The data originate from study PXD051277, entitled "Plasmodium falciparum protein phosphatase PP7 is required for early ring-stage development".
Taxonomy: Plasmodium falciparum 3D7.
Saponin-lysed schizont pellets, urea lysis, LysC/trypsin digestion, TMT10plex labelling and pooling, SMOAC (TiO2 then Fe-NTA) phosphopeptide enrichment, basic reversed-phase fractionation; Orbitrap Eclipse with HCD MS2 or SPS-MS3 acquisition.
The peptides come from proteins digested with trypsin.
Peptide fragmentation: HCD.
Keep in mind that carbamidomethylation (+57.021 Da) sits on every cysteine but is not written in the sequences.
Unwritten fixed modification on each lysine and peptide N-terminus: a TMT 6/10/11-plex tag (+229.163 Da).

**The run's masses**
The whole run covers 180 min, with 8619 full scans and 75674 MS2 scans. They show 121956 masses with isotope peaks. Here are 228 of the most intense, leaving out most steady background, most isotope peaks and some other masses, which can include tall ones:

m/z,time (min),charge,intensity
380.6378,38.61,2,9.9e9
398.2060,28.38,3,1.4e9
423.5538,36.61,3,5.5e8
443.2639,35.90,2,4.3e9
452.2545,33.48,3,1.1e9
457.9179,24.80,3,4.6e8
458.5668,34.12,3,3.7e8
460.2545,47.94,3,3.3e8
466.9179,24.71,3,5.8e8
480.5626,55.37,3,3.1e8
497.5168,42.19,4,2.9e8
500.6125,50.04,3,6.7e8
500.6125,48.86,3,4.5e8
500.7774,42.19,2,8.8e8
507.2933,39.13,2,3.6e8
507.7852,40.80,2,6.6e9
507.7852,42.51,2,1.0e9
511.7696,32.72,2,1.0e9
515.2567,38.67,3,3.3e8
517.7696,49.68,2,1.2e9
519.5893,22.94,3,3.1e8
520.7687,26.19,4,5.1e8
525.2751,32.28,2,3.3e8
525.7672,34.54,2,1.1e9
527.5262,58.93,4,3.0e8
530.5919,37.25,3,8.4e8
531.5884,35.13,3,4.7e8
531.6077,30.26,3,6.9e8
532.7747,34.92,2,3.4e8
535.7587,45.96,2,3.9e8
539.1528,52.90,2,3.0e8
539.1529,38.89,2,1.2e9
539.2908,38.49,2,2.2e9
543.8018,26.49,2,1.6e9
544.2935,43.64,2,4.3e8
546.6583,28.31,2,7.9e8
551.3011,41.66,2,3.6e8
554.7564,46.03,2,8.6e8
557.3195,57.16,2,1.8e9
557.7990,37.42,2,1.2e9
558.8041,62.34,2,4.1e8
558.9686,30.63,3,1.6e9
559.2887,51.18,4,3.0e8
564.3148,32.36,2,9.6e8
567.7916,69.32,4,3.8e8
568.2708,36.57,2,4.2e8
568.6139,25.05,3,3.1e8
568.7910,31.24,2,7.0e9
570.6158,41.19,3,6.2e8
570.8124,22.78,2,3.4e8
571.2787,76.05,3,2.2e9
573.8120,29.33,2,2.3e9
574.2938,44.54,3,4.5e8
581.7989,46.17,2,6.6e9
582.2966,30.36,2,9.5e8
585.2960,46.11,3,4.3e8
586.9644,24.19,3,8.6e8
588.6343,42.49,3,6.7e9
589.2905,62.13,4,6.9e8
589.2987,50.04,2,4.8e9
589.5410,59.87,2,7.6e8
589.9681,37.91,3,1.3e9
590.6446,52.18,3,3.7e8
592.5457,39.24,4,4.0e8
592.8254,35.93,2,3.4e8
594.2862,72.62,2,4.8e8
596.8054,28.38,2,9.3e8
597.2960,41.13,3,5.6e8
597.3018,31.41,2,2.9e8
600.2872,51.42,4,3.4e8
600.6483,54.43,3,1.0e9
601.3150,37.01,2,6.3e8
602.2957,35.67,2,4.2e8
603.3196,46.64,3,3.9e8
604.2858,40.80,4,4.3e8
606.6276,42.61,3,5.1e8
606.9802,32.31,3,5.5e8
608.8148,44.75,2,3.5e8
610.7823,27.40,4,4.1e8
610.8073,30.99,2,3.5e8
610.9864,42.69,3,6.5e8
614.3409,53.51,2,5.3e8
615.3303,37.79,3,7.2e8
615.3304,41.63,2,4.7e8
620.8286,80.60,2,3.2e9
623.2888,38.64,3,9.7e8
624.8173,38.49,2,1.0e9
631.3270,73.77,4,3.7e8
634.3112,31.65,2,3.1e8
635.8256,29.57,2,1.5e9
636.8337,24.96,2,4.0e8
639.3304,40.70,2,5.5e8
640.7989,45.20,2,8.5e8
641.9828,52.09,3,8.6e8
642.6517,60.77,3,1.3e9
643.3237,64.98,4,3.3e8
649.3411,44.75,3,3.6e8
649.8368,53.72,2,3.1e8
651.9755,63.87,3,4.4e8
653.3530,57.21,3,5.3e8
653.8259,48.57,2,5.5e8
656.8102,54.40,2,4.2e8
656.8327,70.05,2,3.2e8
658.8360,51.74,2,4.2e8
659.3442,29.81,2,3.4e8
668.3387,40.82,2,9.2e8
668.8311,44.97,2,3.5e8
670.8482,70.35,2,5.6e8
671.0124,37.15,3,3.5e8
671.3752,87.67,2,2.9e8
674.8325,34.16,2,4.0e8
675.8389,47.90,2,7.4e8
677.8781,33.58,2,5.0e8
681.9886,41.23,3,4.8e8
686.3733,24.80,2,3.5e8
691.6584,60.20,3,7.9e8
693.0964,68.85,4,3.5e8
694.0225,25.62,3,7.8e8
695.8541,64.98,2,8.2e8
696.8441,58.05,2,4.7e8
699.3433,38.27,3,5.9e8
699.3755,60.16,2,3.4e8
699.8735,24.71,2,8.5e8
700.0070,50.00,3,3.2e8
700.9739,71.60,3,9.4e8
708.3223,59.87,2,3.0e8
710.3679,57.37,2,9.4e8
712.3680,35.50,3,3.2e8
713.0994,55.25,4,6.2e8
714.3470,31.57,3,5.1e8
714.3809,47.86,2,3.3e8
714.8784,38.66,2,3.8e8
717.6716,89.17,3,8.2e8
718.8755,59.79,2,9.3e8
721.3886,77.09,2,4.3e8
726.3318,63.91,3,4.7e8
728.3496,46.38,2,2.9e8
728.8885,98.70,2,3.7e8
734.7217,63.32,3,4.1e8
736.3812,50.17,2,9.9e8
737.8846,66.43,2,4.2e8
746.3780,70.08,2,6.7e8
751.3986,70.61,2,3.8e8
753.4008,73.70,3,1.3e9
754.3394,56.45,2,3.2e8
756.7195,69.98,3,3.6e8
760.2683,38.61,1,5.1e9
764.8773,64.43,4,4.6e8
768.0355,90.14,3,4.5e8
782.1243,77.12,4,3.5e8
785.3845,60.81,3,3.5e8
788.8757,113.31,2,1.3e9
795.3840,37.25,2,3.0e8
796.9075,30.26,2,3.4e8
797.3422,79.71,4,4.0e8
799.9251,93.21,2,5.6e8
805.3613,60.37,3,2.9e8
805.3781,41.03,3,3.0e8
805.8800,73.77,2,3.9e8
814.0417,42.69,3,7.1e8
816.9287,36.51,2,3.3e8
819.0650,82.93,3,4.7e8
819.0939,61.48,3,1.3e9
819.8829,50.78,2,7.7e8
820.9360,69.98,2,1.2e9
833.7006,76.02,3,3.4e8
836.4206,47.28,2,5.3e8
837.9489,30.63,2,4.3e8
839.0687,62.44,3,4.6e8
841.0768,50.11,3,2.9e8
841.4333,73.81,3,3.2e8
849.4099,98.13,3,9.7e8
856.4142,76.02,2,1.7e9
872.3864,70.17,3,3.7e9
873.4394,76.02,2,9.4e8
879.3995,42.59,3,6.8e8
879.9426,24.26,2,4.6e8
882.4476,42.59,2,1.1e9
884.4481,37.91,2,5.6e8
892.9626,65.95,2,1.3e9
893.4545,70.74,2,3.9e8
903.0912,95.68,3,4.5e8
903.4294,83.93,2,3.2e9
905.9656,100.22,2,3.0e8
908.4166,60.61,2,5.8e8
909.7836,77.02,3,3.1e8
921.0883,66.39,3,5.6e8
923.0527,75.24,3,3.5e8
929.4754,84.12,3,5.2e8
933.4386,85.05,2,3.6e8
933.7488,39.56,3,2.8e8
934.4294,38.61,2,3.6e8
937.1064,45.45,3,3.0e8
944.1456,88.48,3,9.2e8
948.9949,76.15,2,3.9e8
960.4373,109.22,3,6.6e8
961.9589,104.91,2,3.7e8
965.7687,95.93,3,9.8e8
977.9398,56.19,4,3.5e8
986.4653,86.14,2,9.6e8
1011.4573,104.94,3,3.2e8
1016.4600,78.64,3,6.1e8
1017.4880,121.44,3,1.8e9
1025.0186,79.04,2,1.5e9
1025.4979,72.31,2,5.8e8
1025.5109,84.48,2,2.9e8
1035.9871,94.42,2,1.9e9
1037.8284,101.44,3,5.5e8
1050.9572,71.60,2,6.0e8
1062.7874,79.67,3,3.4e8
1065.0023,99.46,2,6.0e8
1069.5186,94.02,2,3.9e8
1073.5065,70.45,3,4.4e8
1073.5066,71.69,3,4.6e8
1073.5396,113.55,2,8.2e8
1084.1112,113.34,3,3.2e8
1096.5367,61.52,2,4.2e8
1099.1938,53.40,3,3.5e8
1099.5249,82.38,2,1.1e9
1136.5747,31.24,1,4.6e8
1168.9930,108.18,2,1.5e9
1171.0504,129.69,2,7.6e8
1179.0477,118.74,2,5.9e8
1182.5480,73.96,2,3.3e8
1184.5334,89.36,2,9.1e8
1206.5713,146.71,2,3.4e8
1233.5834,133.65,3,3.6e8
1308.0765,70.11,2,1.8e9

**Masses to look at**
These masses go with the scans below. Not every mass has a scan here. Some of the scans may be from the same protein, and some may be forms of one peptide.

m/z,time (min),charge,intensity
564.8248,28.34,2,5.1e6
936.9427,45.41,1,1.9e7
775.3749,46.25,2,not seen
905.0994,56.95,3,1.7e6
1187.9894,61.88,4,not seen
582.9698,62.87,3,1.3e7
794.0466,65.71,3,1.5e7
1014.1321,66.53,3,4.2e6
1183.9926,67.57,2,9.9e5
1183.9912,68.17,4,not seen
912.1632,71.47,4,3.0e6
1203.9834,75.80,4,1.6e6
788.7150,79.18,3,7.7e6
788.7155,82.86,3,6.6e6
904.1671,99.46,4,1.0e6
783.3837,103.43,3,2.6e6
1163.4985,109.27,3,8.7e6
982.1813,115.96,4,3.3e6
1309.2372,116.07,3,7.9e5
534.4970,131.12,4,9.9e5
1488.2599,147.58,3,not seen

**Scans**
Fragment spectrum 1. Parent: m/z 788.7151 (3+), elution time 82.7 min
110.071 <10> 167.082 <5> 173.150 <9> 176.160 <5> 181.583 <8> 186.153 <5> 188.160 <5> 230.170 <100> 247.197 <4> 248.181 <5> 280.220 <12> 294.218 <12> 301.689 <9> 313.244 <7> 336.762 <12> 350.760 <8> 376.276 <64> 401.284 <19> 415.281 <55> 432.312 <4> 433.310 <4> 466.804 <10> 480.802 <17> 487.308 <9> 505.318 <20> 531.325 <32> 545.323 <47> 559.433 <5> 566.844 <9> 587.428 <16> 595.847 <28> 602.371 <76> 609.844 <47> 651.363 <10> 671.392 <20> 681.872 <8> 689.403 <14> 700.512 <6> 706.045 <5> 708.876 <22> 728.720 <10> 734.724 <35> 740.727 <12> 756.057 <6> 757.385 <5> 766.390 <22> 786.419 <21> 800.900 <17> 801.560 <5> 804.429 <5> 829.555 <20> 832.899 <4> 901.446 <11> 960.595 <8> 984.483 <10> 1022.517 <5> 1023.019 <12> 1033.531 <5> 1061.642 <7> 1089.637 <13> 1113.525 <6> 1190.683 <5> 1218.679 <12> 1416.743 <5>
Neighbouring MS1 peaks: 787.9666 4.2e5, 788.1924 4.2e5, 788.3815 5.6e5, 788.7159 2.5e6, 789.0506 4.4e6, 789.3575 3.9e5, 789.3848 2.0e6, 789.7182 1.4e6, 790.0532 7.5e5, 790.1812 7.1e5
Matched peaks:
m/z 230.170: cleaved tag
m/z 602.371: y_3
m/z 376.276: y_1
m/z 415.281: b_3 2+
m/z 545.323: b_5 2+
m/z 609.844: b_6 2+
m/z 786.419: y_5-H3PO4
m/z 671.392: y_4-H3PO4
m/z 505.318: y_2
m/z 829.555: b_3
m/z 480.802: b_4 2+
m/z 587.428: b_1
m/z 1089.637: b_5
m/z 294.218: b_1 2+
m/z 1218.679: b_6
m/z 901.446: y_6-H3PO4
m/z 301.689: y_3 2+
m/z 487.308: y_2-H2O
m/z 960.595: b_4
m/z 350.760: b_2 2+
m/z 1061.642: a_5
m/z 756.057: precursor-H3PO4 3+
m/z 700.512: b_2
m/z 1190.683: a_6
m/z 1416.743: b_8-CH4SO
m/z 801.560: a_3
m/z 559.433: a_1
m/z 832.899: b_10-H3PO4 2+
Likeliest peptide: KLEMEEM[Oxidation]DDS[Phospho]PEK, very high, 99%

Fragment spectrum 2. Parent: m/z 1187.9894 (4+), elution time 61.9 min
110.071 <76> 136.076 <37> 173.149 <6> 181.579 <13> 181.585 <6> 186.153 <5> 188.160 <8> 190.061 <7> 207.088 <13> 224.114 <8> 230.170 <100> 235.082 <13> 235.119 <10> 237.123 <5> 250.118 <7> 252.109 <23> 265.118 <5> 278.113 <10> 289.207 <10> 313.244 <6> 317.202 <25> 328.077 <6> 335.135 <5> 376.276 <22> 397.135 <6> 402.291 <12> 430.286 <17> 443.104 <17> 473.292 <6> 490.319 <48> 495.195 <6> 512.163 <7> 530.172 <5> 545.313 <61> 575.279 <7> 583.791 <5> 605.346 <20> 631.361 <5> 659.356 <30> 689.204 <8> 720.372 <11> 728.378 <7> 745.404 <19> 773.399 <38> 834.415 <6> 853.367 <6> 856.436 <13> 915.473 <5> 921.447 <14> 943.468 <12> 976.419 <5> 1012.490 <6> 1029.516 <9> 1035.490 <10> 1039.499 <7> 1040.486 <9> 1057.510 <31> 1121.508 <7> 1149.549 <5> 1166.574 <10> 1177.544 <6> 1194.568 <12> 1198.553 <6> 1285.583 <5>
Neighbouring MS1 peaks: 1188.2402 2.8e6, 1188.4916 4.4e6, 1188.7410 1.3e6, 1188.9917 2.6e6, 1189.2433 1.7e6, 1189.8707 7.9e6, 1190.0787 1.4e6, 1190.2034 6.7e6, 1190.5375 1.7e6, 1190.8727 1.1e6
Matched peaks:
m/z 230.170: cleaved tag
m/z 110.071: immonium H
m/z 545.313: b_3
m/z 490.319: y_2
m/z 773.399: b_5
m/z 136.076: immonium Y
m/z 1057.510: b_8-CH4SO
m/z 659.356: b_4
m/z 317.202: b_1
m/z 252.109: int(NH)
m/z 376.276: y_1
m/z 605.346: y_3
m/z 745.404: a_5
m/z 430.286: b_2
m/z 921.447: y_6
m/z 856.436: b_6-CH4SO
m/z 1194.568: b_9-CH4SO
m/z 402.291: a_2
m/z 943.468: b_7-CH4SO
m/z 720.372: y_4
m/z 278.113: int(YN)
m/z 289.207: a_1
m/z 235.119: int(HP)
m/z 1035.490: y_7
m/z 224.114: int(NH-CO)
m/z 250.118: int(YN-CO)
m/z 1121.508: b_8
m/z 834.415: y_5
m/z 473.292: y_2-NH3
m/z 1198.553: y_8
m/z 495.195: int(NHNE)
m/z 631.361: a_4
m/z 1285.583: y_9
m/z 335.135: int(NYG)
m/z 237.123: int(YT-CO)
m/z 265.118: int(YT)
Likeliest peptide: SIDNNM[Oxidation]SNHPS[Phospho]DDDYTYNYGNINHNENSYNSNDDNK, low, 40%; alternatively SIDNNM[Oxidation]SNHPSDDDYT[Phospho]YNYGNINHNENSYNSNDDNK, very low, 20%; alternatively SIDNNM[Oxidation]S[Phospho]NHPSDDDYTYNYGNINHNENSYNSNDDNK, very low, 5%; alternatively SIDNNM[Oxidation]SNHPSDDDY[Phospho]TYNYGNINHNENSYNSNDDNK, very low, 5%; alternatively other, very low, 30%
The site of the modification is ambiguous.

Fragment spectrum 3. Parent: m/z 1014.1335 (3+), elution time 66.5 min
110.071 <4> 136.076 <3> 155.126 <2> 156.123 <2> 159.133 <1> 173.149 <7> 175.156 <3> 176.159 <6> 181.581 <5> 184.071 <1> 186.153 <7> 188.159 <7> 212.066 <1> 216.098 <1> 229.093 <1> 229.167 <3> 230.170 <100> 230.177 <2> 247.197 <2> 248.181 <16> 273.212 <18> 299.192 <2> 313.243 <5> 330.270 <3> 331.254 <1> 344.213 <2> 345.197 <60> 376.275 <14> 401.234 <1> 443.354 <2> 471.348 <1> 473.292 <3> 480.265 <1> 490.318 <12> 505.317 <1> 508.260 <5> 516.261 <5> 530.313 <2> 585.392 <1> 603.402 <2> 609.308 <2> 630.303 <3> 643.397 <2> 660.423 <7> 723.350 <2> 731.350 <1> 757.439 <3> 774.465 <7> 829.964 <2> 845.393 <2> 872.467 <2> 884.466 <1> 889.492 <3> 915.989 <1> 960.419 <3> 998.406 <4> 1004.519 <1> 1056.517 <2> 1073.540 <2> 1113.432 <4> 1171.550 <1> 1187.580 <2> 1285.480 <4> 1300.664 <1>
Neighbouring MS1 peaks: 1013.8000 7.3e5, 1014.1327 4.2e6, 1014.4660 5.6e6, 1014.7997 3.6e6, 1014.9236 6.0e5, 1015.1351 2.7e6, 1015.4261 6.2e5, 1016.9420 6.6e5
Matched peaks: nothing assigned
Likeliest peptide: unknown

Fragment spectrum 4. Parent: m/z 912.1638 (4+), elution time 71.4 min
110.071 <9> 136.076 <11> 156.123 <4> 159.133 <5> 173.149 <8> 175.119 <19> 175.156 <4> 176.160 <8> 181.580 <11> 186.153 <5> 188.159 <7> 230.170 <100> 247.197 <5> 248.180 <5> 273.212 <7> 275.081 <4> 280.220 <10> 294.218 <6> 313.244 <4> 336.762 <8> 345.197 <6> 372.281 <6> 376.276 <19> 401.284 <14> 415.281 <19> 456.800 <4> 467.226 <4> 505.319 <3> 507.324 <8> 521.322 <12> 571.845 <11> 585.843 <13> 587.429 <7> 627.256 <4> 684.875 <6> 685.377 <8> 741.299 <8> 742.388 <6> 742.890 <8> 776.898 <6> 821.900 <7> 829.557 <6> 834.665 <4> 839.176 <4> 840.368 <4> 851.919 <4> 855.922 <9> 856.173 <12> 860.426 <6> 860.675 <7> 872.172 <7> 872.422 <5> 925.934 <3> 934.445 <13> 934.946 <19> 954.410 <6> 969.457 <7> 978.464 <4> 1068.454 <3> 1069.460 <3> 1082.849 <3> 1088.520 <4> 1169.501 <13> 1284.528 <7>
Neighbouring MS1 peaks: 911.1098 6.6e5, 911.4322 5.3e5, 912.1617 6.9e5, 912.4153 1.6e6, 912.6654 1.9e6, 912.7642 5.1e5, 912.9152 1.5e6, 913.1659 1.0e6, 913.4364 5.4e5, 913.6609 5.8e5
Relative to scan 1, this peptide measures about 1281.50 Da heavier. The peaks in common include that scan's b_1, b_1 2+, b_3 and b_3 2+.
Matched peaks:
m/z 230.170: cleaved tag
m/z 415.281: b_3 2+
m/z 175.119: y_1
m/z 934.946: y_13 2+ 13C
m/z 934.445: y_13 2+
m/z 1169.501: y_9
m/z 136.076: immonium Y
m/z 741.299: y_5
m/z 1284.528: y_10
m/z 587.429: b_1
m/z 954.410: y_7
m/z 829.557: b_3
m/z 294.218: b_1 2+
m/z 840.368: y_6
m/z 627.256: y_4
m/z 467.226: y_3
m/z 1069.460: y_8 13C
m/z 925.934: y_13-NH3 2+
m/z 1068.454: y_8
Likeliest peptide: KLEM[Oxidation]EEM[Oxidation]DDS[Phospho]PEKDTNNVNCYER, very high, 99%

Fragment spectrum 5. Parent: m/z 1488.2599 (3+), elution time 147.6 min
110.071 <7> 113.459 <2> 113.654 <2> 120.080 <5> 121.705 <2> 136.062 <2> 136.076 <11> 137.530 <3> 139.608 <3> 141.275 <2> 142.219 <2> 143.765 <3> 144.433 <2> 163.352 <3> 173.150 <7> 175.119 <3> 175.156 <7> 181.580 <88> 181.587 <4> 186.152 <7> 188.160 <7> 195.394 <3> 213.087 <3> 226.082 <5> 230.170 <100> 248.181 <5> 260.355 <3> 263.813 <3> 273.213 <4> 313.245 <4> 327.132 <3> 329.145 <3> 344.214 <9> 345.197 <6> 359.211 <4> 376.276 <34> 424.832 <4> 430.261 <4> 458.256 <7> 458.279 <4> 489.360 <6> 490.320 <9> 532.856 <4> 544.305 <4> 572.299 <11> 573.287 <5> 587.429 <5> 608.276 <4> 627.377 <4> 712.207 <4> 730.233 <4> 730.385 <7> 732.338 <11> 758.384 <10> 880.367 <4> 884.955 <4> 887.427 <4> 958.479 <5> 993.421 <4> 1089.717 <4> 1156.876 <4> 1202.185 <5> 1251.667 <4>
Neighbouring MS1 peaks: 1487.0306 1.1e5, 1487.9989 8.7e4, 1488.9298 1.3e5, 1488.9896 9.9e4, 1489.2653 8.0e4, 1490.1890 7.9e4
Matched peaks: nothing assigned
Likeliest peptide: none found

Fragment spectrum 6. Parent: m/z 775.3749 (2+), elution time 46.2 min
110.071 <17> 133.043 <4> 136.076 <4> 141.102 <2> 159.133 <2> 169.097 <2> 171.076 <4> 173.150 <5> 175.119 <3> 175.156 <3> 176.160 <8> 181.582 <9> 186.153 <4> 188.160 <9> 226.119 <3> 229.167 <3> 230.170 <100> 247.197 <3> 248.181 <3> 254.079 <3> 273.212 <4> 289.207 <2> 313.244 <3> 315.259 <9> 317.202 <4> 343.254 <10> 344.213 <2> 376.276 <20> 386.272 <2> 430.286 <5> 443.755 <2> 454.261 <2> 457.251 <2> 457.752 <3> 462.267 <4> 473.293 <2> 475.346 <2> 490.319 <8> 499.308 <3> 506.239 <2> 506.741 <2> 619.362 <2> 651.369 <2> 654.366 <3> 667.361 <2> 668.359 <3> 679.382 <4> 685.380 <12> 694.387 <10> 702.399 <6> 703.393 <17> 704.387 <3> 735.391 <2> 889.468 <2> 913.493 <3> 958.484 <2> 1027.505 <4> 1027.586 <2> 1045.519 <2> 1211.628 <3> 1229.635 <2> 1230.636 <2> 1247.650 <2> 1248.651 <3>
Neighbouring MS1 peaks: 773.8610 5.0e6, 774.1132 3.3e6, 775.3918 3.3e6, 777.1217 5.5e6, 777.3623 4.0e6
Matched peaks: nothing assigned
Likeliest peptide: unassigned

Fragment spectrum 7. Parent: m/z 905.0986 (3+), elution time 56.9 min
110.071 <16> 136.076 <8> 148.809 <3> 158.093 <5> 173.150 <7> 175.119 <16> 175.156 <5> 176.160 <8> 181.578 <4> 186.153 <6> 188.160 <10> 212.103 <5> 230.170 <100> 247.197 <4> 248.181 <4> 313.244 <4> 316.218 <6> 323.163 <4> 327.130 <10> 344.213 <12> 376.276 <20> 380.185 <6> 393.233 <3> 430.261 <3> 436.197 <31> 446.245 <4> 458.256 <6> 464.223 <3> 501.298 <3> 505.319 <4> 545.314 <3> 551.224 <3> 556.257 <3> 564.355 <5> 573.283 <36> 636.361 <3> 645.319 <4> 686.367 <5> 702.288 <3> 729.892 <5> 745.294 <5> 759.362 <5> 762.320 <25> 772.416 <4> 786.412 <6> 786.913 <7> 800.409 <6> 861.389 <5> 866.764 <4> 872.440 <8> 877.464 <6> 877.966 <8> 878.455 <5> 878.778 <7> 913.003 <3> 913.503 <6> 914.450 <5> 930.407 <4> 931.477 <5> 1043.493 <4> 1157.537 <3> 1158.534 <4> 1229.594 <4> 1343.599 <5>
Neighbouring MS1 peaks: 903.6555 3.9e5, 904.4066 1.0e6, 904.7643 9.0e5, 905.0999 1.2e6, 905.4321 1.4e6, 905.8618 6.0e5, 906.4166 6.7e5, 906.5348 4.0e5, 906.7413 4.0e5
Matched peaks:
m/z 230.170: cleaved tag
m/z 573.283: b_3
m/z 436.197: y_3
m/z 762.320: y_6
m/z 175.119: y_1
m/z 344.213: b_1
m/z 327.130: int(PND)
m/z 877.966: b_12-H3PO4 2+ 13C
m/z 786.913: b_10 2+ 13C
m/z 316.218: a_1
m/z 800.409: b_5
m/z 786.412: b_10 2+
m/z 877.464: b_12-H3PO4 2+
m/z 458.256: b_2
m/z 861.389: y_7
m/z 686.367: b_4
m/z 1343.599: y_12-H3PO4
m/z 745.294: y_6-NH3
m/z 914.450: b_6
m/z 158.093: y_1-NH3
m/z 930.407: y_8-H3PO4
m/z 1043.493: y_9-H3PO4
m/z 772.416: a_5
m/z 1158.534: y_10-H3PO4 13C
m/z 551.224: y_4
m/z 556.257: b_3-NH3
m/z 1157.537: y_10-H3PO4
m/z 636.361: b_7 2+
m/z 430.261: a_2
Likeliest peptide: NNDLNNKGENLS[Phospho]VPNDCTR as its M+1 isotope, very high, 99%

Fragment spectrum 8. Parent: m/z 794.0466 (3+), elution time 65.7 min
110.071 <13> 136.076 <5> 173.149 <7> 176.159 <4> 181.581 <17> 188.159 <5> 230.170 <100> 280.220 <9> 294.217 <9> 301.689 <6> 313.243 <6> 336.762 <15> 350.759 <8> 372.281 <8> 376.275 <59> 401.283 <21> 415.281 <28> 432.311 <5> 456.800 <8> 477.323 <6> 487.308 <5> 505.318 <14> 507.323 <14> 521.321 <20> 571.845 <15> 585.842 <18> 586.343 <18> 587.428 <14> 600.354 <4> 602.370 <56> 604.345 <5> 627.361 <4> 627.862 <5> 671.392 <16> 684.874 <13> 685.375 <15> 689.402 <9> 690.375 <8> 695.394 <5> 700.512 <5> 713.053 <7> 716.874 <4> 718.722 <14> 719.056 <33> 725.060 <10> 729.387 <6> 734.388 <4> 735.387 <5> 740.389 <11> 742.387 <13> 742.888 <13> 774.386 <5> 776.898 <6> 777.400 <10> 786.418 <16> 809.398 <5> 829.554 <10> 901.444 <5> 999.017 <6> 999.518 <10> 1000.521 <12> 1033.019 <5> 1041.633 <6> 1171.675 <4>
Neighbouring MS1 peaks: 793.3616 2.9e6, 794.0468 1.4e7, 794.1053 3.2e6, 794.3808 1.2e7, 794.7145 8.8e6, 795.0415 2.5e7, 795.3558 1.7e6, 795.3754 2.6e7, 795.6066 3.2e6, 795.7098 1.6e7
Relative to scan 1, this peptide measures about 15.99 Da heavier. Recurring here: that scan's b_2, b_2 2+, b_3, b_3 2+, y_1, y_2, y_3 and y_3 2+.
Matched peaks:
m/z 230.170: cleaved tag
m/z 376.275: y_1
m/z 602.370: y_3
m/z 415.281: b_3 2+
m/z 671.392: y_4-H3PO4
m/z 786.418: y_5-H3PO4
m/z 505.318: y_2
m/z 587.428: b_1
m/z 829.554: b_3
m/z 294.217: b_1 2+
m/z 350.759: b_2 2+
m/z 1041.633: b_5-CH4SO
m/z 301.689: y_3 2+
m/z 487.308: y_2-H2O
m/z 901.444: y_6-H3PO4
m/z 700.512: b_2
Likeliest peptide: KLEM[Oxidation]EEM[Oxidation]DDS[Phospho]PEK, very high, 99%

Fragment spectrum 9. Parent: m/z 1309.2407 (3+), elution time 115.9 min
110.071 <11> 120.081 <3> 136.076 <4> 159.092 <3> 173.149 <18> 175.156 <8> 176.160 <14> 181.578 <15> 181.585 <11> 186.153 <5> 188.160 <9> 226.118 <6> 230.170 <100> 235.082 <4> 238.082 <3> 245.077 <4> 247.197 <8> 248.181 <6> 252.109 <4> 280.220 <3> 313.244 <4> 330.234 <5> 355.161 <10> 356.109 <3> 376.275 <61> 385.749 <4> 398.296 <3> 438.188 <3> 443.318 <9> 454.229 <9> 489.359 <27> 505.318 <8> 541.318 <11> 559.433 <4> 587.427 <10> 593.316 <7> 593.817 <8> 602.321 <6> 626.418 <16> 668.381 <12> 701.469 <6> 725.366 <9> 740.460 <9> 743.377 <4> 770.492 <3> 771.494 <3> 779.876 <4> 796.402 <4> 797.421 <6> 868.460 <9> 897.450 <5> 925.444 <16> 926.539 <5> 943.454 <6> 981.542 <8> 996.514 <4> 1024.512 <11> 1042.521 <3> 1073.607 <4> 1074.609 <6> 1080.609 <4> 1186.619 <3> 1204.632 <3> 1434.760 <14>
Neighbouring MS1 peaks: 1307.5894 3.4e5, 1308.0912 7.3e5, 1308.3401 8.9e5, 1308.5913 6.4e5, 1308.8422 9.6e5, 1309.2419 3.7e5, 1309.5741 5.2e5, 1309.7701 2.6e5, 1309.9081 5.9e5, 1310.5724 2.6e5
Matched peaks:
m/z 230.170: cleaved tag
m/z 376.275: y_1
m/z 489.359: y_2
m/z 626.418: y_3
m/z 110.071: immonium H
m/z 587.427: b_1
m/z 740.460: y_4
m/z 868.460: b_3
m/z 593.817: b_7-H3PO4 2+ 13C
m/z 593.316: b_7-H3PO4 2+
m/z 701.469: b_2
m/z 926.539: y_5
m/z 559.433: a_1
m/z 1073.607: y_6
m/z 385.749: b_3-H3PO4 2+
m/z 770.492: b_3-H3PO4
m/z 159.092: immonium W
m/z 120.081: immonium F
m/z 438.188: int(WNH)
Likeliest peptide: KNS[Phospho]GNEDEENEGQS[Phospho]DDEEDIFWNHLK, high, 90%

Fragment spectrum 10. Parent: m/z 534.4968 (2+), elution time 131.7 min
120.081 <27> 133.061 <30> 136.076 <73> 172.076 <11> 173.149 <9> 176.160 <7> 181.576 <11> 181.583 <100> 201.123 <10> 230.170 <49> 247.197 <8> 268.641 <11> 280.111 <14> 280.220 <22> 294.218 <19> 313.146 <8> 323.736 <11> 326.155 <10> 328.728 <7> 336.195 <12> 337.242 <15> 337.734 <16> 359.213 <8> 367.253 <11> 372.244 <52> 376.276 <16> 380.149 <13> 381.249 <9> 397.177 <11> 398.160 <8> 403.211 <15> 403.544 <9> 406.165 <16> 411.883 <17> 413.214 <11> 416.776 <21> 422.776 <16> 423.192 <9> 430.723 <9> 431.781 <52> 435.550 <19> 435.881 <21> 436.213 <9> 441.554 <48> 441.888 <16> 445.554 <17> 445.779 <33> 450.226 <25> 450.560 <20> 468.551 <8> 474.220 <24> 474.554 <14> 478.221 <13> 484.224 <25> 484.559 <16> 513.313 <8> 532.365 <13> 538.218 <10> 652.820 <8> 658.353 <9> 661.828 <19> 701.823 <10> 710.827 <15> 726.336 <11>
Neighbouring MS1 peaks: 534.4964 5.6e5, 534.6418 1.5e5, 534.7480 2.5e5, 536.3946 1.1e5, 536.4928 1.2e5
Matched peaks: nothing assigned
Likeliest peptide: no reliable match

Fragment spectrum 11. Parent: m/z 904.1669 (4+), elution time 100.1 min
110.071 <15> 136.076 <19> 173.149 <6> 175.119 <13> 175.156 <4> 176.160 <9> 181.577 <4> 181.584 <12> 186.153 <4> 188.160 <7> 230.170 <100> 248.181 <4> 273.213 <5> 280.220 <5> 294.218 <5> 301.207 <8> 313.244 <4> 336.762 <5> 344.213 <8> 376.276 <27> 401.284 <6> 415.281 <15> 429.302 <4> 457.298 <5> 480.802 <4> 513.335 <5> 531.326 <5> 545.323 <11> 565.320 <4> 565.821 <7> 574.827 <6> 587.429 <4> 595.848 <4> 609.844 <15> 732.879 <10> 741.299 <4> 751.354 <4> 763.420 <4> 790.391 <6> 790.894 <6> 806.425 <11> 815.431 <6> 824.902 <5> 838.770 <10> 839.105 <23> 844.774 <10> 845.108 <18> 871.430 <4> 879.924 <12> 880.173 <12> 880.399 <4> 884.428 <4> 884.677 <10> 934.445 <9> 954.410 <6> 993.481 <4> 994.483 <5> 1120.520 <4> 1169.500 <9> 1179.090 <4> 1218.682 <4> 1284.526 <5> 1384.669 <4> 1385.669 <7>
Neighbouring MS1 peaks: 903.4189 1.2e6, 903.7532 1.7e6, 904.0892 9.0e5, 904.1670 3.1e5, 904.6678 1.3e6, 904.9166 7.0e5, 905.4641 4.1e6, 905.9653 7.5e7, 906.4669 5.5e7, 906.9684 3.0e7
Compared with scan 4, the neutral mass is about 31.99 Da lighter. The peaks in common include scan 4's b_1 2+, b_3 2+, y_1, y_5, y_7, y_9, y_10 and y_13 2+.
Matched peaks:
m/z 230.170: cleaved tag
m/z 136.076: immonium Y
m/z 415.281: b_3 2+
m/z 609.844: b_6 2+
m/z 175.119: y_1
m/z 545.323: b_5 2+
m/z 732.879: b_8 2+
m/z 934.445: y_13 2+
m/z 1169.500: y_9
m/z 954.410: y_7
m/z 790.894: b_9 2+ 13C
m/z 790.391: b_9 2+
m/z 824.902: b_10-H3PO4 2+
m/z 294.218: b_1 2+
m/z 1284.526: y_10
m/z 741.299: y_5
m/z 751.354: int(S[Phospho]PEK)
m/z 587.429: b_1
m/z 480.802: b_4 2+
m/z 1218.682: b_6
Likeliest peptide: KLEMEEMDDS[Phospho]PEKDTNNVNCYER, very high, 99%

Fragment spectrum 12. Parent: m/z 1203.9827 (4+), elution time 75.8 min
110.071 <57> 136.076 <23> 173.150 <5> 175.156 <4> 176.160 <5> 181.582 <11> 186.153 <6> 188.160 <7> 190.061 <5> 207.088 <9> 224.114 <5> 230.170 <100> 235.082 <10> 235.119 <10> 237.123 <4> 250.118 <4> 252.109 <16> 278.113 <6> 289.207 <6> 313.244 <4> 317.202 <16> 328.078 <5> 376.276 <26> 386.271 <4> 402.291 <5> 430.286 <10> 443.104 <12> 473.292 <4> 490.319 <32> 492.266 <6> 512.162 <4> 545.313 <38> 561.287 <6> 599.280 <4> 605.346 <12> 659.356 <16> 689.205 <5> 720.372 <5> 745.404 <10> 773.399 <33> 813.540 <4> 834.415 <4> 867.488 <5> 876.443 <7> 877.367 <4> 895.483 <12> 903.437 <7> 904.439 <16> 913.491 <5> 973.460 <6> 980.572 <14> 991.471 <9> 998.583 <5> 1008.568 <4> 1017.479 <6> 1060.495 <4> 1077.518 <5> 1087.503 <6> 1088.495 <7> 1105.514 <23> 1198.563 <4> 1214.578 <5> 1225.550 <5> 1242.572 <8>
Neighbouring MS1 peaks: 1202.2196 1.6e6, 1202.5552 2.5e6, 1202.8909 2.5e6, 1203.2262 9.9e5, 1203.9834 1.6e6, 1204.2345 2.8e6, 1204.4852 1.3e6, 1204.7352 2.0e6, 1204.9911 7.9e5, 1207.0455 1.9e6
Matched peaks:
m/z 230.170: cleaved tag
m/z 110.071: immonium H
m/z 545.313: b_3
m/z 773.399: b_5
m/z 490.319: y_2
m/z 376.276: y_1
m/z 1105.514: b_8
m/z 136.076: immonium Y
m/z 904.439: b_6
m/z 317.202: b_1
m/z 659.356: b_4
m/z 252.109: int(NH)
m/z 605.346: y_3
m/z 745.404: a_5
m/z 235.119: int(HP)
m/z 430.286: b_2
m/z 991.471: b_7
m/z 1242.572: b_9
m/z 903.437: y_6-H3PO4
m/z 876.443: a_6
m/z 1088.495: b_8-NH3
m/z 289.207: a_1
m/z 1017.479: y_7-H3PO4
m/z 278.113: int(YN)
m/z 1087.503: b_8-H2O
m/z 973.460: b_7-H2O
m/z 720.372: y_4
m/z 224.114: int(NH-CO)
m/z 1225.550: b_9-NH3
m/z 1214.578: a_9
m/z 402.291: a_2
m/z 1077.518: a_8
m/z 877.367: b_14-H3PO4 2+
m/z 473.292: y_2-NH3
m/z 834.415: y_5
m/z 250.118: int(YN-CO)
Likeliest peptide: SIDNNMSNHPS[Phospho]DDDYTYNYGNINHNENSYNS[Phospho]NDDNK, moderate, 65%; alternatively other, very low, 35%

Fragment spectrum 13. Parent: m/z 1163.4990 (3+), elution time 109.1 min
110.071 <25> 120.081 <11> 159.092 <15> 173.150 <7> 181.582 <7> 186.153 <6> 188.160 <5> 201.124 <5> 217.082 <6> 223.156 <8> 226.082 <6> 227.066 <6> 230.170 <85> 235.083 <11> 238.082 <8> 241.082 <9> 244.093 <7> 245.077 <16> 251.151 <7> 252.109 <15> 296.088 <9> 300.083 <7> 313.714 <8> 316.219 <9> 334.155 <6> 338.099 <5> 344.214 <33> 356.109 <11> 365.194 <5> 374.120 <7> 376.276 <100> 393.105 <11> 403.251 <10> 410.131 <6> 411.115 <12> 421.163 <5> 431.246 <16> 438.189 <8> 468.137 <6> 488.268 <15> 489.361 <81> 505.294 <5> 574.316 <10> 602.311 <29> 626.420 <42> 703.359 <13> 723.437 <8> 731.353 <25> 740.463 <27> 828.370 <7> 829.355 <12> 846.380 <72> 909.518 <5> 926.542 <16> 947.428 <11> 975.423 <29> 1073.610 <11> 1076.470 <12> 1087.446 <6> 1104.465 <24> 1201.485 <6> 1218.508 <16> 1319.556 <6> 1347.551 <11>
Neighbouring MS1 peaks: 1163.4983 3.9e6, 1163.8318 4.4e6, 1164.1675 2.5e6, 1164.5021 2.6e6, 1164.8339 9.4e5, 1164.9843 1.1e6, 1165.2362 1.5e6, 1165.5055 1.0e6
Compared with scan 9, the neutral mass is about 437.23 Da lighter. The peaks in common include scan 9's y_1, y_2, y_3, y_4, y_5 and y_6. Moved by the same mass: that scan's b_3 to 431.246 (b_2 here).
Matched peaks:
m/z 376.276: y_1
m/z 230.170: cleaved tag
m/z 489.361: y_2
m/z 846.380: b_6
m/z 626.420: y_3
m/z 344.214: b_1
m/z 975.423: b_7
m/z 602.311: b_4
m/z 740.463: y_4
m/z 110.071: immonium H
m/z 731.353: b_5
m/z 1104.465: b_8
m/z 431.246: b_2
m/z 926.542: y_5
m/z 1218.508: b_9
m/z 245.077: int(ED)
m/z 159.092: immonium W
m/z 488.268: b_3
m/z 252.109: int(NH)
m/z 703.359: a_5
m/z 1076.470: a_8
m/z 829.355: b_6-NH3
m/z 947.428: a_7
m/z 356.109: int(EDE-H2O)
m/z 1347.551: b_10
m/z 1073.610: y_6
m/z 120.081: immonium F
m/z 574.316: a_4
m/z 403.251: a_2
m/z 316.219: a_1
m/z 723.437: y_4-NH3
m/z 223.156: int(HL-CO)
m/z 313.714: y_3 2+
m/z 438.189: int(WNH)
m/z 244.093: int(NE)
m/z 251.151: int(HL)
m/z 374.120: int(EDE)
m/z 828.370: b_6-H2O
m/z 1201.485: b_9-NH3
m/z 227.066: int(ED-H2O)
m/z 334.155: int(FW)
m/z 1087.446: b_8-NH3
m/z 217.082: int(ED-CO)
m/z 1319.556: a_10
m/z 226.082: int(NE-H2O)
m/z 365.194: int(NHL)
m/z 909.518: y_5-NH3
Likeliest peptide: NSGNEDEENEGQS[Phospho]DDEEDIFWNHLK, very high, 99%

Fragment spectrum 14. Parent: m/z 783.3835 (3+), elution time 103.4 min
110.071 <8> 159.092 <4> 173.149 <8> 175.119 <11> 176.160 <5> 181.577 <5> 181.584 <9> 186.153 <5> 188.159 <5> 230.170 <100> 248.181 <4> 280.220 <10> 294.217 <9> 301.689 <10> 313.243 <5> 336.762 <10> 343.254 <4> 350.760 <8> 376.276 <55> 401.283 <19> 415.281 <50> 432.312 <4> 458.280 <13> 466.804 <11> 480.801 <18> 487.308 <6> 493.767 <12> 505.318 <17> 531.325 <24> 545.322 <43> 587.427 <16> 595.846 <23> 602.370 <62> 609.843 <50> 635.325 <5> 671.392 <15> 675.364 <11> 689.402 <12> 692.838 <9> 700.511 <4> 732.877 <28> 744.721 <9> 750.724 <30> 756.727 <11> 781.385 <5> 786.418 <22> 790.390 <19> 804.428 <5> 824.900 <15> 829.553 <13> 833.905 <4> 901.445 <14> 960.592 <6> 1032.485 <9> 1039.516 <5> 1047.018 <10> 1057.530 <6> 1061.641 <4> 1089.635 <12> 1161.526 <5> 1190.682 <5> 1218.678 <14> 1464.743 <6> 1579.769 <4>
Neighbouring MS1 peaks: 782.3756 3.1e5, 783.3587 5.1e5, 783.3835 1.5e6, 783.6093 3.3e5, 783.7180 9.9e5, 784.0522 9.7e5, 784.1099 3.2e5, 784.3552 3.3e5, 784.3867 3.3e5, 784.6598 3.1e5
Compared with scan 1, the neutral mass is about 15.99 Da lighter. Shared peaks include scan 1's b_5, b_5 2+, b_6, b_6 2+, y_1, y_2, y_3 and y_3 2+.
Matched peaks:
m/z 230.170: cleaved tag
m/z 602.370: y_3
m/z 376.276: y_1
m/z 609.843: b_6 2+
m/z 415.281: b_3 2+
m/z 545.322: b_5 2+
m/z 750.724: precursor-H3PO4 3+
m/z 732.877: b_8 2+
m/z 786.418: y_5-H3PO4
m/z 790.390: b_9 2+
m/z 480.801: b_4 2+
m/z 505.318: y_2
m/z 587.427: b_1
m/z 671.392: y_4-H3PO4
m/z 824.900: b_10-H3PO4 2+
m/z 901.445: y_6-H3PO4
m/z 1218.678: b_6
m/z 829.553: b_3
m/z 1089.635: b_5
m/z 675.364: b_7 2+
m/z 301.689: y_3 2+
m/z 294.217: b_1 2+
m/z 1032.485: y_7-H3PO4
m/z 350.760: b_2 2+
m/z 1464.743: b_8
m/z 487.308: y_2-H2O
m/z 960.592: b_4
m/z 1190.682: a_6
m/z 1161.526: y_8-H3PO4
m/z 781.385: b_9-H2O 2+
m/z 700.511: b_2
m/z 1579.769: b_9
m/z 1061.641: a_5
Likeliest peptide: KLEMEEMDDS[Phospho]PEK, very high, 99%

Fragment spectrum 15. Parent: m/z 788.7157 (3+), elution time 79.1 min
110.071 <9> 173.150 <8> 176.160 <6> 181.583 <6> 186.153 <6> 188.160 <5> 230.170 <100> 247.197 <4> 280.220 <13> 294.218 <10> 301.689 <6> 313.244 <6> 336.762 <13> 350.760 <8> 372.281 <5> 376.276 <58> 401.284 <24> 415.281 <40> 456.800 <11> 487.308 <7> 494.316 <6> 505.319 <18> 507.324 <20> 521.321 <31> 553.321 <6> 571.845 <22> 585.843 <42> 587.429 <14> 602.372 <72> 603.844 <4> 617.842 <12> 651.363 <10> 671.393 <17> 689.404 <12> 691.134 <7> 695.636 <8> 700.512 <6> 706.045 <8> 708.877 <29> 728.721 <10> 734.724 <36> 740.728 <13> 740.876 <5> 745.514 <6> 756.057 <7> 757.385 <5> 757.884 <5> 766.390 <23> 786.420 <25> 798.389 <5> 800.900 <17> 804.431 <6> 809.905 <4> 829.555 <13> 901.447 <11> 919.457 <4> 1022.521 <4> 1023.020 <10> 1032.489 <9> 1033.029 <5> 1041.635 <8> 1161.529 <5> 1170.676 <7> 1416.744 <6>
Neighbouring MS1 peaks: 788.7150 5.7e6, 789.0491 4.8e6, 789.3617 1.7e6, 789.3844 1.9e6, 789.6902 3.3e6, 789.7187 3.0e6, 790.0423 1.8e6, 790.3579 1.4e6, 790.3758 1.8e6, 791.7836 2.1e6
Same precursor as scan 1, but 4 min earlier. A modification may sit on another residue here, which would move the fragments between the two sites. Shared peaks include scan 1's b_2, b_2 2+, b_3, b_3 2+, y_1, y_2, y_3 and y_3 2+.
Matched peaks:
m/z 230.170: cleaved tag
m/z 602.372: y_3
m/z 376.276: y_1
m/z 415.281: b_3 2+
m/z 786.420: y_5-H3PO4
m/z 505.319: y_2
m/z 671.393: y_4-H3PO4
m/z 587.429: b_1
m/z 829.555: b_3
m/z 617.842: b_6 2+
m/z 901.447: y_6-H3PO4
m/z 294.218: b_1 2+
m/z 1032.489: y_7-H3PO4
m/z 1041.635: b_5-CH4SO
m/z 350.760: b_2 2+
m/z 1170.676: b_6-CH4SO
m/z 487.308: y_2-H2O
m/z 756.057: precursor-H3PO4 3+
m/z 1416.744: b_8-CH4SO
m/z 301.689: y_3 2+
m/z 553.321: b_5 2+
m/z 700.512: b_2
m/z 1161.529: y_8-H3PO4
m/z 740.876: b_8 2+
m/z 798.389: b_9 2+
Likeliest peptide: KLEM[Oxidation]EEMDDS[Phospho]PEK, very high, 99%

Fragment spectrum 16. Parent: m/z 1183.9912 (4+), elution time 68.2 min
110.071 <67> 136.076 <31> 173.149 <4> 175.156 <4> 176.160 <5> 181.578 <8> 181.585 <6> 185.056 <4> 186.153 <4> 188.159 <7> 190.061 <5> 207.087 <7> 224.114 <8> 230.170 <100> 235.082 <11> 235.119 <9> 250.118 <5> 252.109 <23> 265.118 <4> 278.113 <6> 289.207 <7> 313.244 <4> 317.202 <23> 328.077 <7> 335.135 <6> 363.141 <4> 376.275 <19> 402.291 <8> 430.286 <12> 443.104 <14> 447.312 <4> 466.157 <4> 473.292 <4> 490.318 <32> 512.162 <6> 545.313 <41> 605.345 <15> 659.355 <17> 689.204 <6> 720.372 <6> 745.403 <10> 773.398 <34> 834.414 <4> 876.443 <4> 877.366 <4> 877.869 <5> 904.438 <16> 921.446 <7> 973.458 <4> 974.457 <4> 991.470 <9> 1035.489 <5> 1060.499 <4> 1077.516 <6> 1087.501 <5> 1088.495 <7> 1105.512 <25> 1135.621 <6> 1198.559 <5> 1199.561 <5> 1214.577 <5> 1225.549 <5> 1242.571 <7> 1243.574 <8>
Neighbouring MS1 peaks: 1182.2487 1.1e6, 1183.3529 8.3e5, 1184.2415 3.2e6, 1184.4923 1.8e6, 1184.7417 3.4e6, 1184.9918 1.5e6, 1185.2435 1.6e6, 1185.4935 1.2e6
Matched peaks:
m/z 230.170: cleaved tag
m/z 110.071: immonium H
m/z 545.313: b_3
m/z 773.398: b_5
m/z 490.318: y_2
m/z 136.076: immonium Y
m/z 1105.512: b_8
m/z 317.202: b_1
m/z 252.109: int(NH)
m/z 376.275: y_1
m/z 659.355: b_4
m/z 904.438: b_6
m/z 605.345: y_3
m/z 430.286: b_2
m/z 745.403: a_5
m/z 235.119: int(HP)
m/z 991.470: b_7
m/z 1243.574: b_9 13C
m/z 224.114: int(NH-CO)
m/z 402.291: a_2
m/z 289.207: a_1
m/z 1242.571: b_9
m/z 1088.495: b_8-NH3
m/z 921.446: y_6
m/z 278.113: int(YN)
m/z 335.135: int(NYG)
m/z 720.372: y_4
m/z 1077.516: a_8
m/z 1035.489: y_7
m/z 877.869: b_14-H3PO4 2+ 13C
m/z 1199.561: y_8 13C
m/z 1214.577: a_9
m/z 1225.549: b_9-NH3
m/z 1087.501: b_8-H2O
m/z 1198.559: y_8
m/z 250.118: int(YN-CO)
m/z 974.457: b_7-H2O 13C
m/z 973.458: b_7-H2O
m/z 834.414: y_5
m/z 876.443: a_6
m/z 265.118: int(YT)
m/z 473.292: y_2-NH3
m/z 877.366: b_14-H3PO4 2+
Likeliest peptide: SIDNNMSNHPS[Phospho]DDDYTYNYGNINHNENSYNSNDDNK, moderate, 80%; alternatively SIDNNMSNHPSDDDYTYNYGNINHNENS[Phospho]YNSNDDNK, very low, 5%; alternatively SIDNNMSNHPSDDDYT[Phospho]YNYGNINHNENSYNSNDDNK, very low, 5%
The site of the modification is ambiguous.

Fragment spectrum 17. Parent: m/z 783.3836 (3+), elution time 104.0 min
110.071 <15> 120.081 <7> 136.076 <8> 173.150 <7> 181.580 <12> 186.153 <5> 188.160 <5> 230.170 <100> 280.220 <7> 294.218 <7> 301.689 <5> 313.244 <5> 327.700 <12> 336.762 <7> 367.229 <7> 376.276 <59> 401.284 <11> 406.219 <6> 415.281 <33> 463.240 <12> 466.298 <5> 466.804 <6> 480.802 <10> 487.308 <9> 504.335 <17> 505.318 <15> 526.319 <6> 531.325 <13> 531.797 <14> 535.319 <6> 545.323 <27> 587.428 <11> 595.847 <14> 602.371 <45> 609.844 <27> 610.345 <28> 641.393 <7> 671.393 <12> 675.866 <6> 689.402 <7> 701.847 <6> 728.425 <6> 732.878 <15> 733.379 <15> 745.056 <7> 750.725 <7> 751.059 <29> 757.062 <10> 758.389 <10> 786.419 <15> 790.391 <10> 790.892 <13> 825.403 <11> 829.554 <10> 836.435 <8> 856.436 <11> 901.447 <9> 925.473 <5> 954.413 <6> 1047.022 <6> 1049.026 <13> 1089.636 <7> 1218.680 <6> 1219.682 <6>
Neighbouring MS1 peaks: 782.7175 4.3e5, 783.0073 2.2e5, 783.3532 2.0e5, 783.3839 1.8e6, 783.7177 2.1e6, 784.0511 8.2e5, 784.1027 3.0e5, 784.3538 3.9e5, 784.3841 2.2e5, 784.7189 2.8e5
Same precursor as scan 14. The peaks in common include scan 14's b_6, b_6 2+, b_8 2+, b_9 2+, y_1, y_2, y_3 and y_3 2+.
Matched peaks:
m/z 230.170: cleaved tag
m/z 376.276: y_1
m/z 602.371: y_3
m/z 415.281: b_3 2+
m/z 610.345: b_6 2+ 13C
m/z 545.323: b_5 2+
m/z 609.844: b_6 2+
m/z 786.419: y_5-H3PO4
m/z 733.379: b_8 2+ 13C
m/z 732.878: b_8 2+
m/z 505.318: y_2
m/z 790.892: b_9 2+ 13C
m/z 671.393: y_4-H3PO4
m/z 587.428: b_1
m/z 790.391: b_9 2+
m/z 480.802: b_4 2+
m/z 829.554: b_3
m/z 901.447: y_6-H3PO4
m/z 487.308: y_2-H2O
m/z 294.218: b_1 2+
m/z 750.725: precursor-H3PO4 3+
m/z 1089.636: b_5
m/z 1219.682: b_6 13C
m/z 1218.680: b_6
m/z 301.689: y_3 2+
Likeliest peptide: KLEMEEMDDS[Phospho]PEK, very high, 99%

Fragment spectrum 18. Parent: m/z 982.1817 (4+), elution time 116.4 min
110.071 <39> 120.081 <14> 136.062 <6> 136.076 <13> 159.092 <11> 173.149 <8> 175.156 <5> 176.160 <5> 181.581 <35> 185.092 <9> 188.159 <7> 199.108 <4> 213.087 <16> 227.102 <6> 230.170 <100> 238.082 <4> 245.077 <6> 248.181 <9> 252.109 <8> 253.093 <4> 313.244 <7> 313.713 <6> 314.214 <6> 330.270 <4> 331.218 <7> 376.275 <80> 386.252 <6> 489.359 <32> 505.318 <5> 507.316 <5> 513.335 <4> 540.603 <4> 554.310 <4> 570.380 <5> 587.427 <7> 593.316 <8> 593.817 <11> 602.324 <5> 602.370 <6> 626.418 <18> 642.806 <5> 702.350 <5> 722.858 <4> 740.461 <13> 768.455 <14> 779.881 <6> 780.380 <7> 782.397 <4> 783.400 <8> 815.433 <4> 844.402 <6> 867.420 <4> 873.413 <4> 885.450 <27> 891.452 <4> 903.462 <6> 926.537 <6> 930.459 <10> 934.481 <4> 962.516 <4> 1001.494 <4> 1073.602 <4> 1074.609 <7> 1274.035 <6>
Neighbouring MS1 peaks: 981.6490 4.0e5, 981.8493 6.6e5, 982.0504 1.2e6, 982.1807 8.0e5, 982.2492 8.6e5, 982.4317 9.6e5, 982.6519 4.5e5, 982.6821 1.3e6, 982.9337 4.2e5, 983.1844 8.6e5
The same neutral mass as scan 9, at another charge. Recurring here: that scan's b_1, y_1, y_2, y_3, y_4, y_5 and y_6.
Matched peaks:
m/z 230.170: cleaved tag
m/z 376.275: y_1
m/z 110.071: immonium H
m/z 489.359: y_2
m/z 626.418: y_3
m/z 120.081: immonium F
m/z 740.461: y_4
m/z 159.092: immonium W
m/z 593.817: b_7-H3PO4 2+ 13C
m/z 593.316: b_7-H3PO4 2+
m/z 587.427: b_1
m/z 926.537: y_5
m/z 313.713: y_3 2+
m/z 1073.602: y_6
Likeliest peptide: KNS[Phospho]GNEDEENEGQS[Phospho]DDEEDIFWNHLK, high, 90%

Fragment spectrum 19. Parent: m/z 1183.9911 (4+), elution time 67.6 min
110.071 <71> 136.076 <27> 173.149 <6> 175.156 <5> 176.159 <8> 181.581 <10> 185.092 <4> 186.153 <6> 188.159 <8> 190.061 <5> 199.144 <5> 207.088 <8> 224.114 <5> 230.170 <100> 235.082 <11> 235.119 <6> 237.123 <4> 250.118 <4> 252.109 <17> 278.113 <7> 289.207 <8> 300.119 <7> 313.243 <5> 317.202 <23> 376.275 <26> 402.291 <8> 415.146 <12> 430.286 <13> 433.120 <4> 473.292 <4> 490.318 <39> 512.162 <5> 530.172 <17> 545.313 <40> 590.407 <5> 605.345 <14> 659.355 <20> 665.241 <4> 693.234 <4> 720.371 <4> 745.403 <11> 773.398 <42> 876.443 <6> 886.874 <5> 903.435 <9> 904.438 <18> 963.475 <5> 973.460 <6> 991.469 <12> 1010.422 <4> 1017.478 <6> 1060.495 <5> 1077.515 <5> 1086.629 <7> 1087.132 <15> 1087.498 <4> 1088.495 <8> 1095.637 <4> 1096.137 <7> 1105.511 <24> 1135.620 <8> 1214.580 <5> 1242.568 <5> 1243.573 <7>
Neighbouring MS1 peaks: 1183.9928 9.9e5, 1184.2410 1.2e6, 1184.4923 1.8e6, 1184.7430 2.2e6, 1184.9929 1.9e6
Matched peaks:
m/z 230.170: cleaved tag
m/z 110.071: immonium H
m/z 773.398: b_5
m/z 545.313: b_3
m/z 490.318: y_2
m/z 136.076: immonium Y
m/z 376.275: y_1
m/z 1105.511: b_8
m/z 317.202: b_1
m/z 659.355: b_4
m/z 904.438: b_6
m/z 252.109: int(NH)
m/z 530.172: int(PSDDD)
m/z 605.345: y_3
m/z 430.286: b_2
m/z 415.146: int(PSDD)
m/z 991.469: b_7
m/z 745.403: a_5
m/z 903.435: y_6-H3PO4
m/z 289.207: a_1
m/z 402.291: a_2
m/z 1088.495: b_8-NH3
m/z 278.113: int(YN)
m/z 300.119: int(PSD)
m/z 1243.573: b_9 13C
m/z 973.460: b_7-H2O
m/z 235.119: int(HP)
m/z 876.443: a_6
m/z 1017.478: y_7-H3PO4
m/z 1214.580: a_9
m/z 1242.568: b_9
m/z 1077.515: a_8
m/z 963.475: a_7
m/z 224.114: int(NH-CO)
m/z 473.292: y_2-NH3
m/z 1087.498: b_8-H2O
m/z 693.234: int(PSDDDY)
m/z 433.120: int(SDDD)
m/z 250.118: int(YN-CO)
m/z 185.092: int(PS)
m/z 720.371: y_4
Likeliest peptide: SIDNNMSNHPSDDDYTYNYGNINHNENSYNS[Phospho]NDDNK, moderate, 80%; alternatively other, very low, 20%

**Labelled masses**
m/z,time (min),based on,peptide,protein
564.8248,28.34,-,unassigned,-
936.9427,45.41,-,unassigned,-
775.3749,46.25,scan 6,unassigned,-
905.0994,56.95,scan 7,NNDLNNKGENLS[Phospho]VPNDCTR as its M+1 isotope,"RNA-binding protein, putative (Q8IKT8)"
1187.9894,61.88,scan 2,SIDNNM[Oxidation]SNHPS[Phospho]DDDYTYNYGNINHNENSYNSNDDNK (only a guess),"RNA-binding protein, putative (Q8IKT8), if the peptide is right"
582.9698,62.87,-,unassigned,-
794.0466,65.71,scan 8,KLEM[Oxidation]EEM[Oxidation]DDS[Phospho]PEK,"RNA-binding protein, putative (Q8IKT8)"
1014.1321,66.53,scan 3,unassigned,-
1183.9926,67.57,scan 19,SIDNNMSNHPSDDDYTYNYGNINHNENSYNS[Phospho]NDDNK (uncertain),"RNA-binding protein, putative (Q8IKT8), if the peptide is right"
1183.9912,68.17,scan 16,SIDNNMSNHPS[Phospho]DDDYTYNYGNINHNENSYNSNDDNK (site uncertain),"RNA-binding protein, putative (Q8IKT8)"
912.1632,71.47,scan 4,KLEM[Oxidation]EEM[Oxidation]DDS[Phospho]PEKDTNNVNCYER,"RNA-binding protein, putative (Q8IKT8)"
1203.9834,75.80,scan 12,SIDNNMSNHPS[Phospho]DDDYTYNYGNINHNENSYNS[Phospho]NDDNK (uncertain),"RNA-binding protein, putative (Q8IKT8), if the peptide is right"
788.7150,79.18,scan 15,KLEM[Oxidation]EEMDDS[Phospho]PEK,"RNA-binding protein, putative (Q8IKT8)"
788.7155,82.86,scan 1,KLEMEEM[Oxidation]DDS[Phospho]PEK,"RNA-binding protein, putative (Q8IKT8)"
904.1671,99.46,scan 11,KLEMEEMDDS[Phospho]PEKDTNNVNCYER,"RNA-binding protein, putative (Q8IKT8)"
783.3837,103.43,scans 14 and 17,KLEMEEMDDS[Phospho]PEK,"RNA-binding protein, putative (Q8IKT8)"
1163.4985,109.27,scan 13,NSGNEDEENEGQS[Phospho]DDEEDIFWNHLK,"RNA-binding protein, putative (Q8IKT8)"
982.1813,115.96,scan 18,KNS[Phospho]GNEDEENEGQS[Phospho]DDEEDIFWNHLK,"RNA-binding protein, putative (Q8IKT8)"
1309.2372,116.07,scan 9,KNS[Phospho]GNEDEENEGQS[Phospho]DDEEDIFWNHLK,"RNA-binding protein, putative (Q8IKT8)"
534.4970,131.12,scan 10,unassigned,-
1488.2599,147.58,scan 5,unassigned,-

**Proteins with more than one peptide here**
- Scans 1, 4, 7, 8, 9, 11, 13, 14, 15, 16, 17 and 18: 6 peptides of RNA-binding protein, putative (PF3D7_1454000, Q8IKT8). These scans cover residues 65-90, 241-263, 307-342 and 399-417 of its 511 residues. Scans 2, 12 and 19 may belong here too.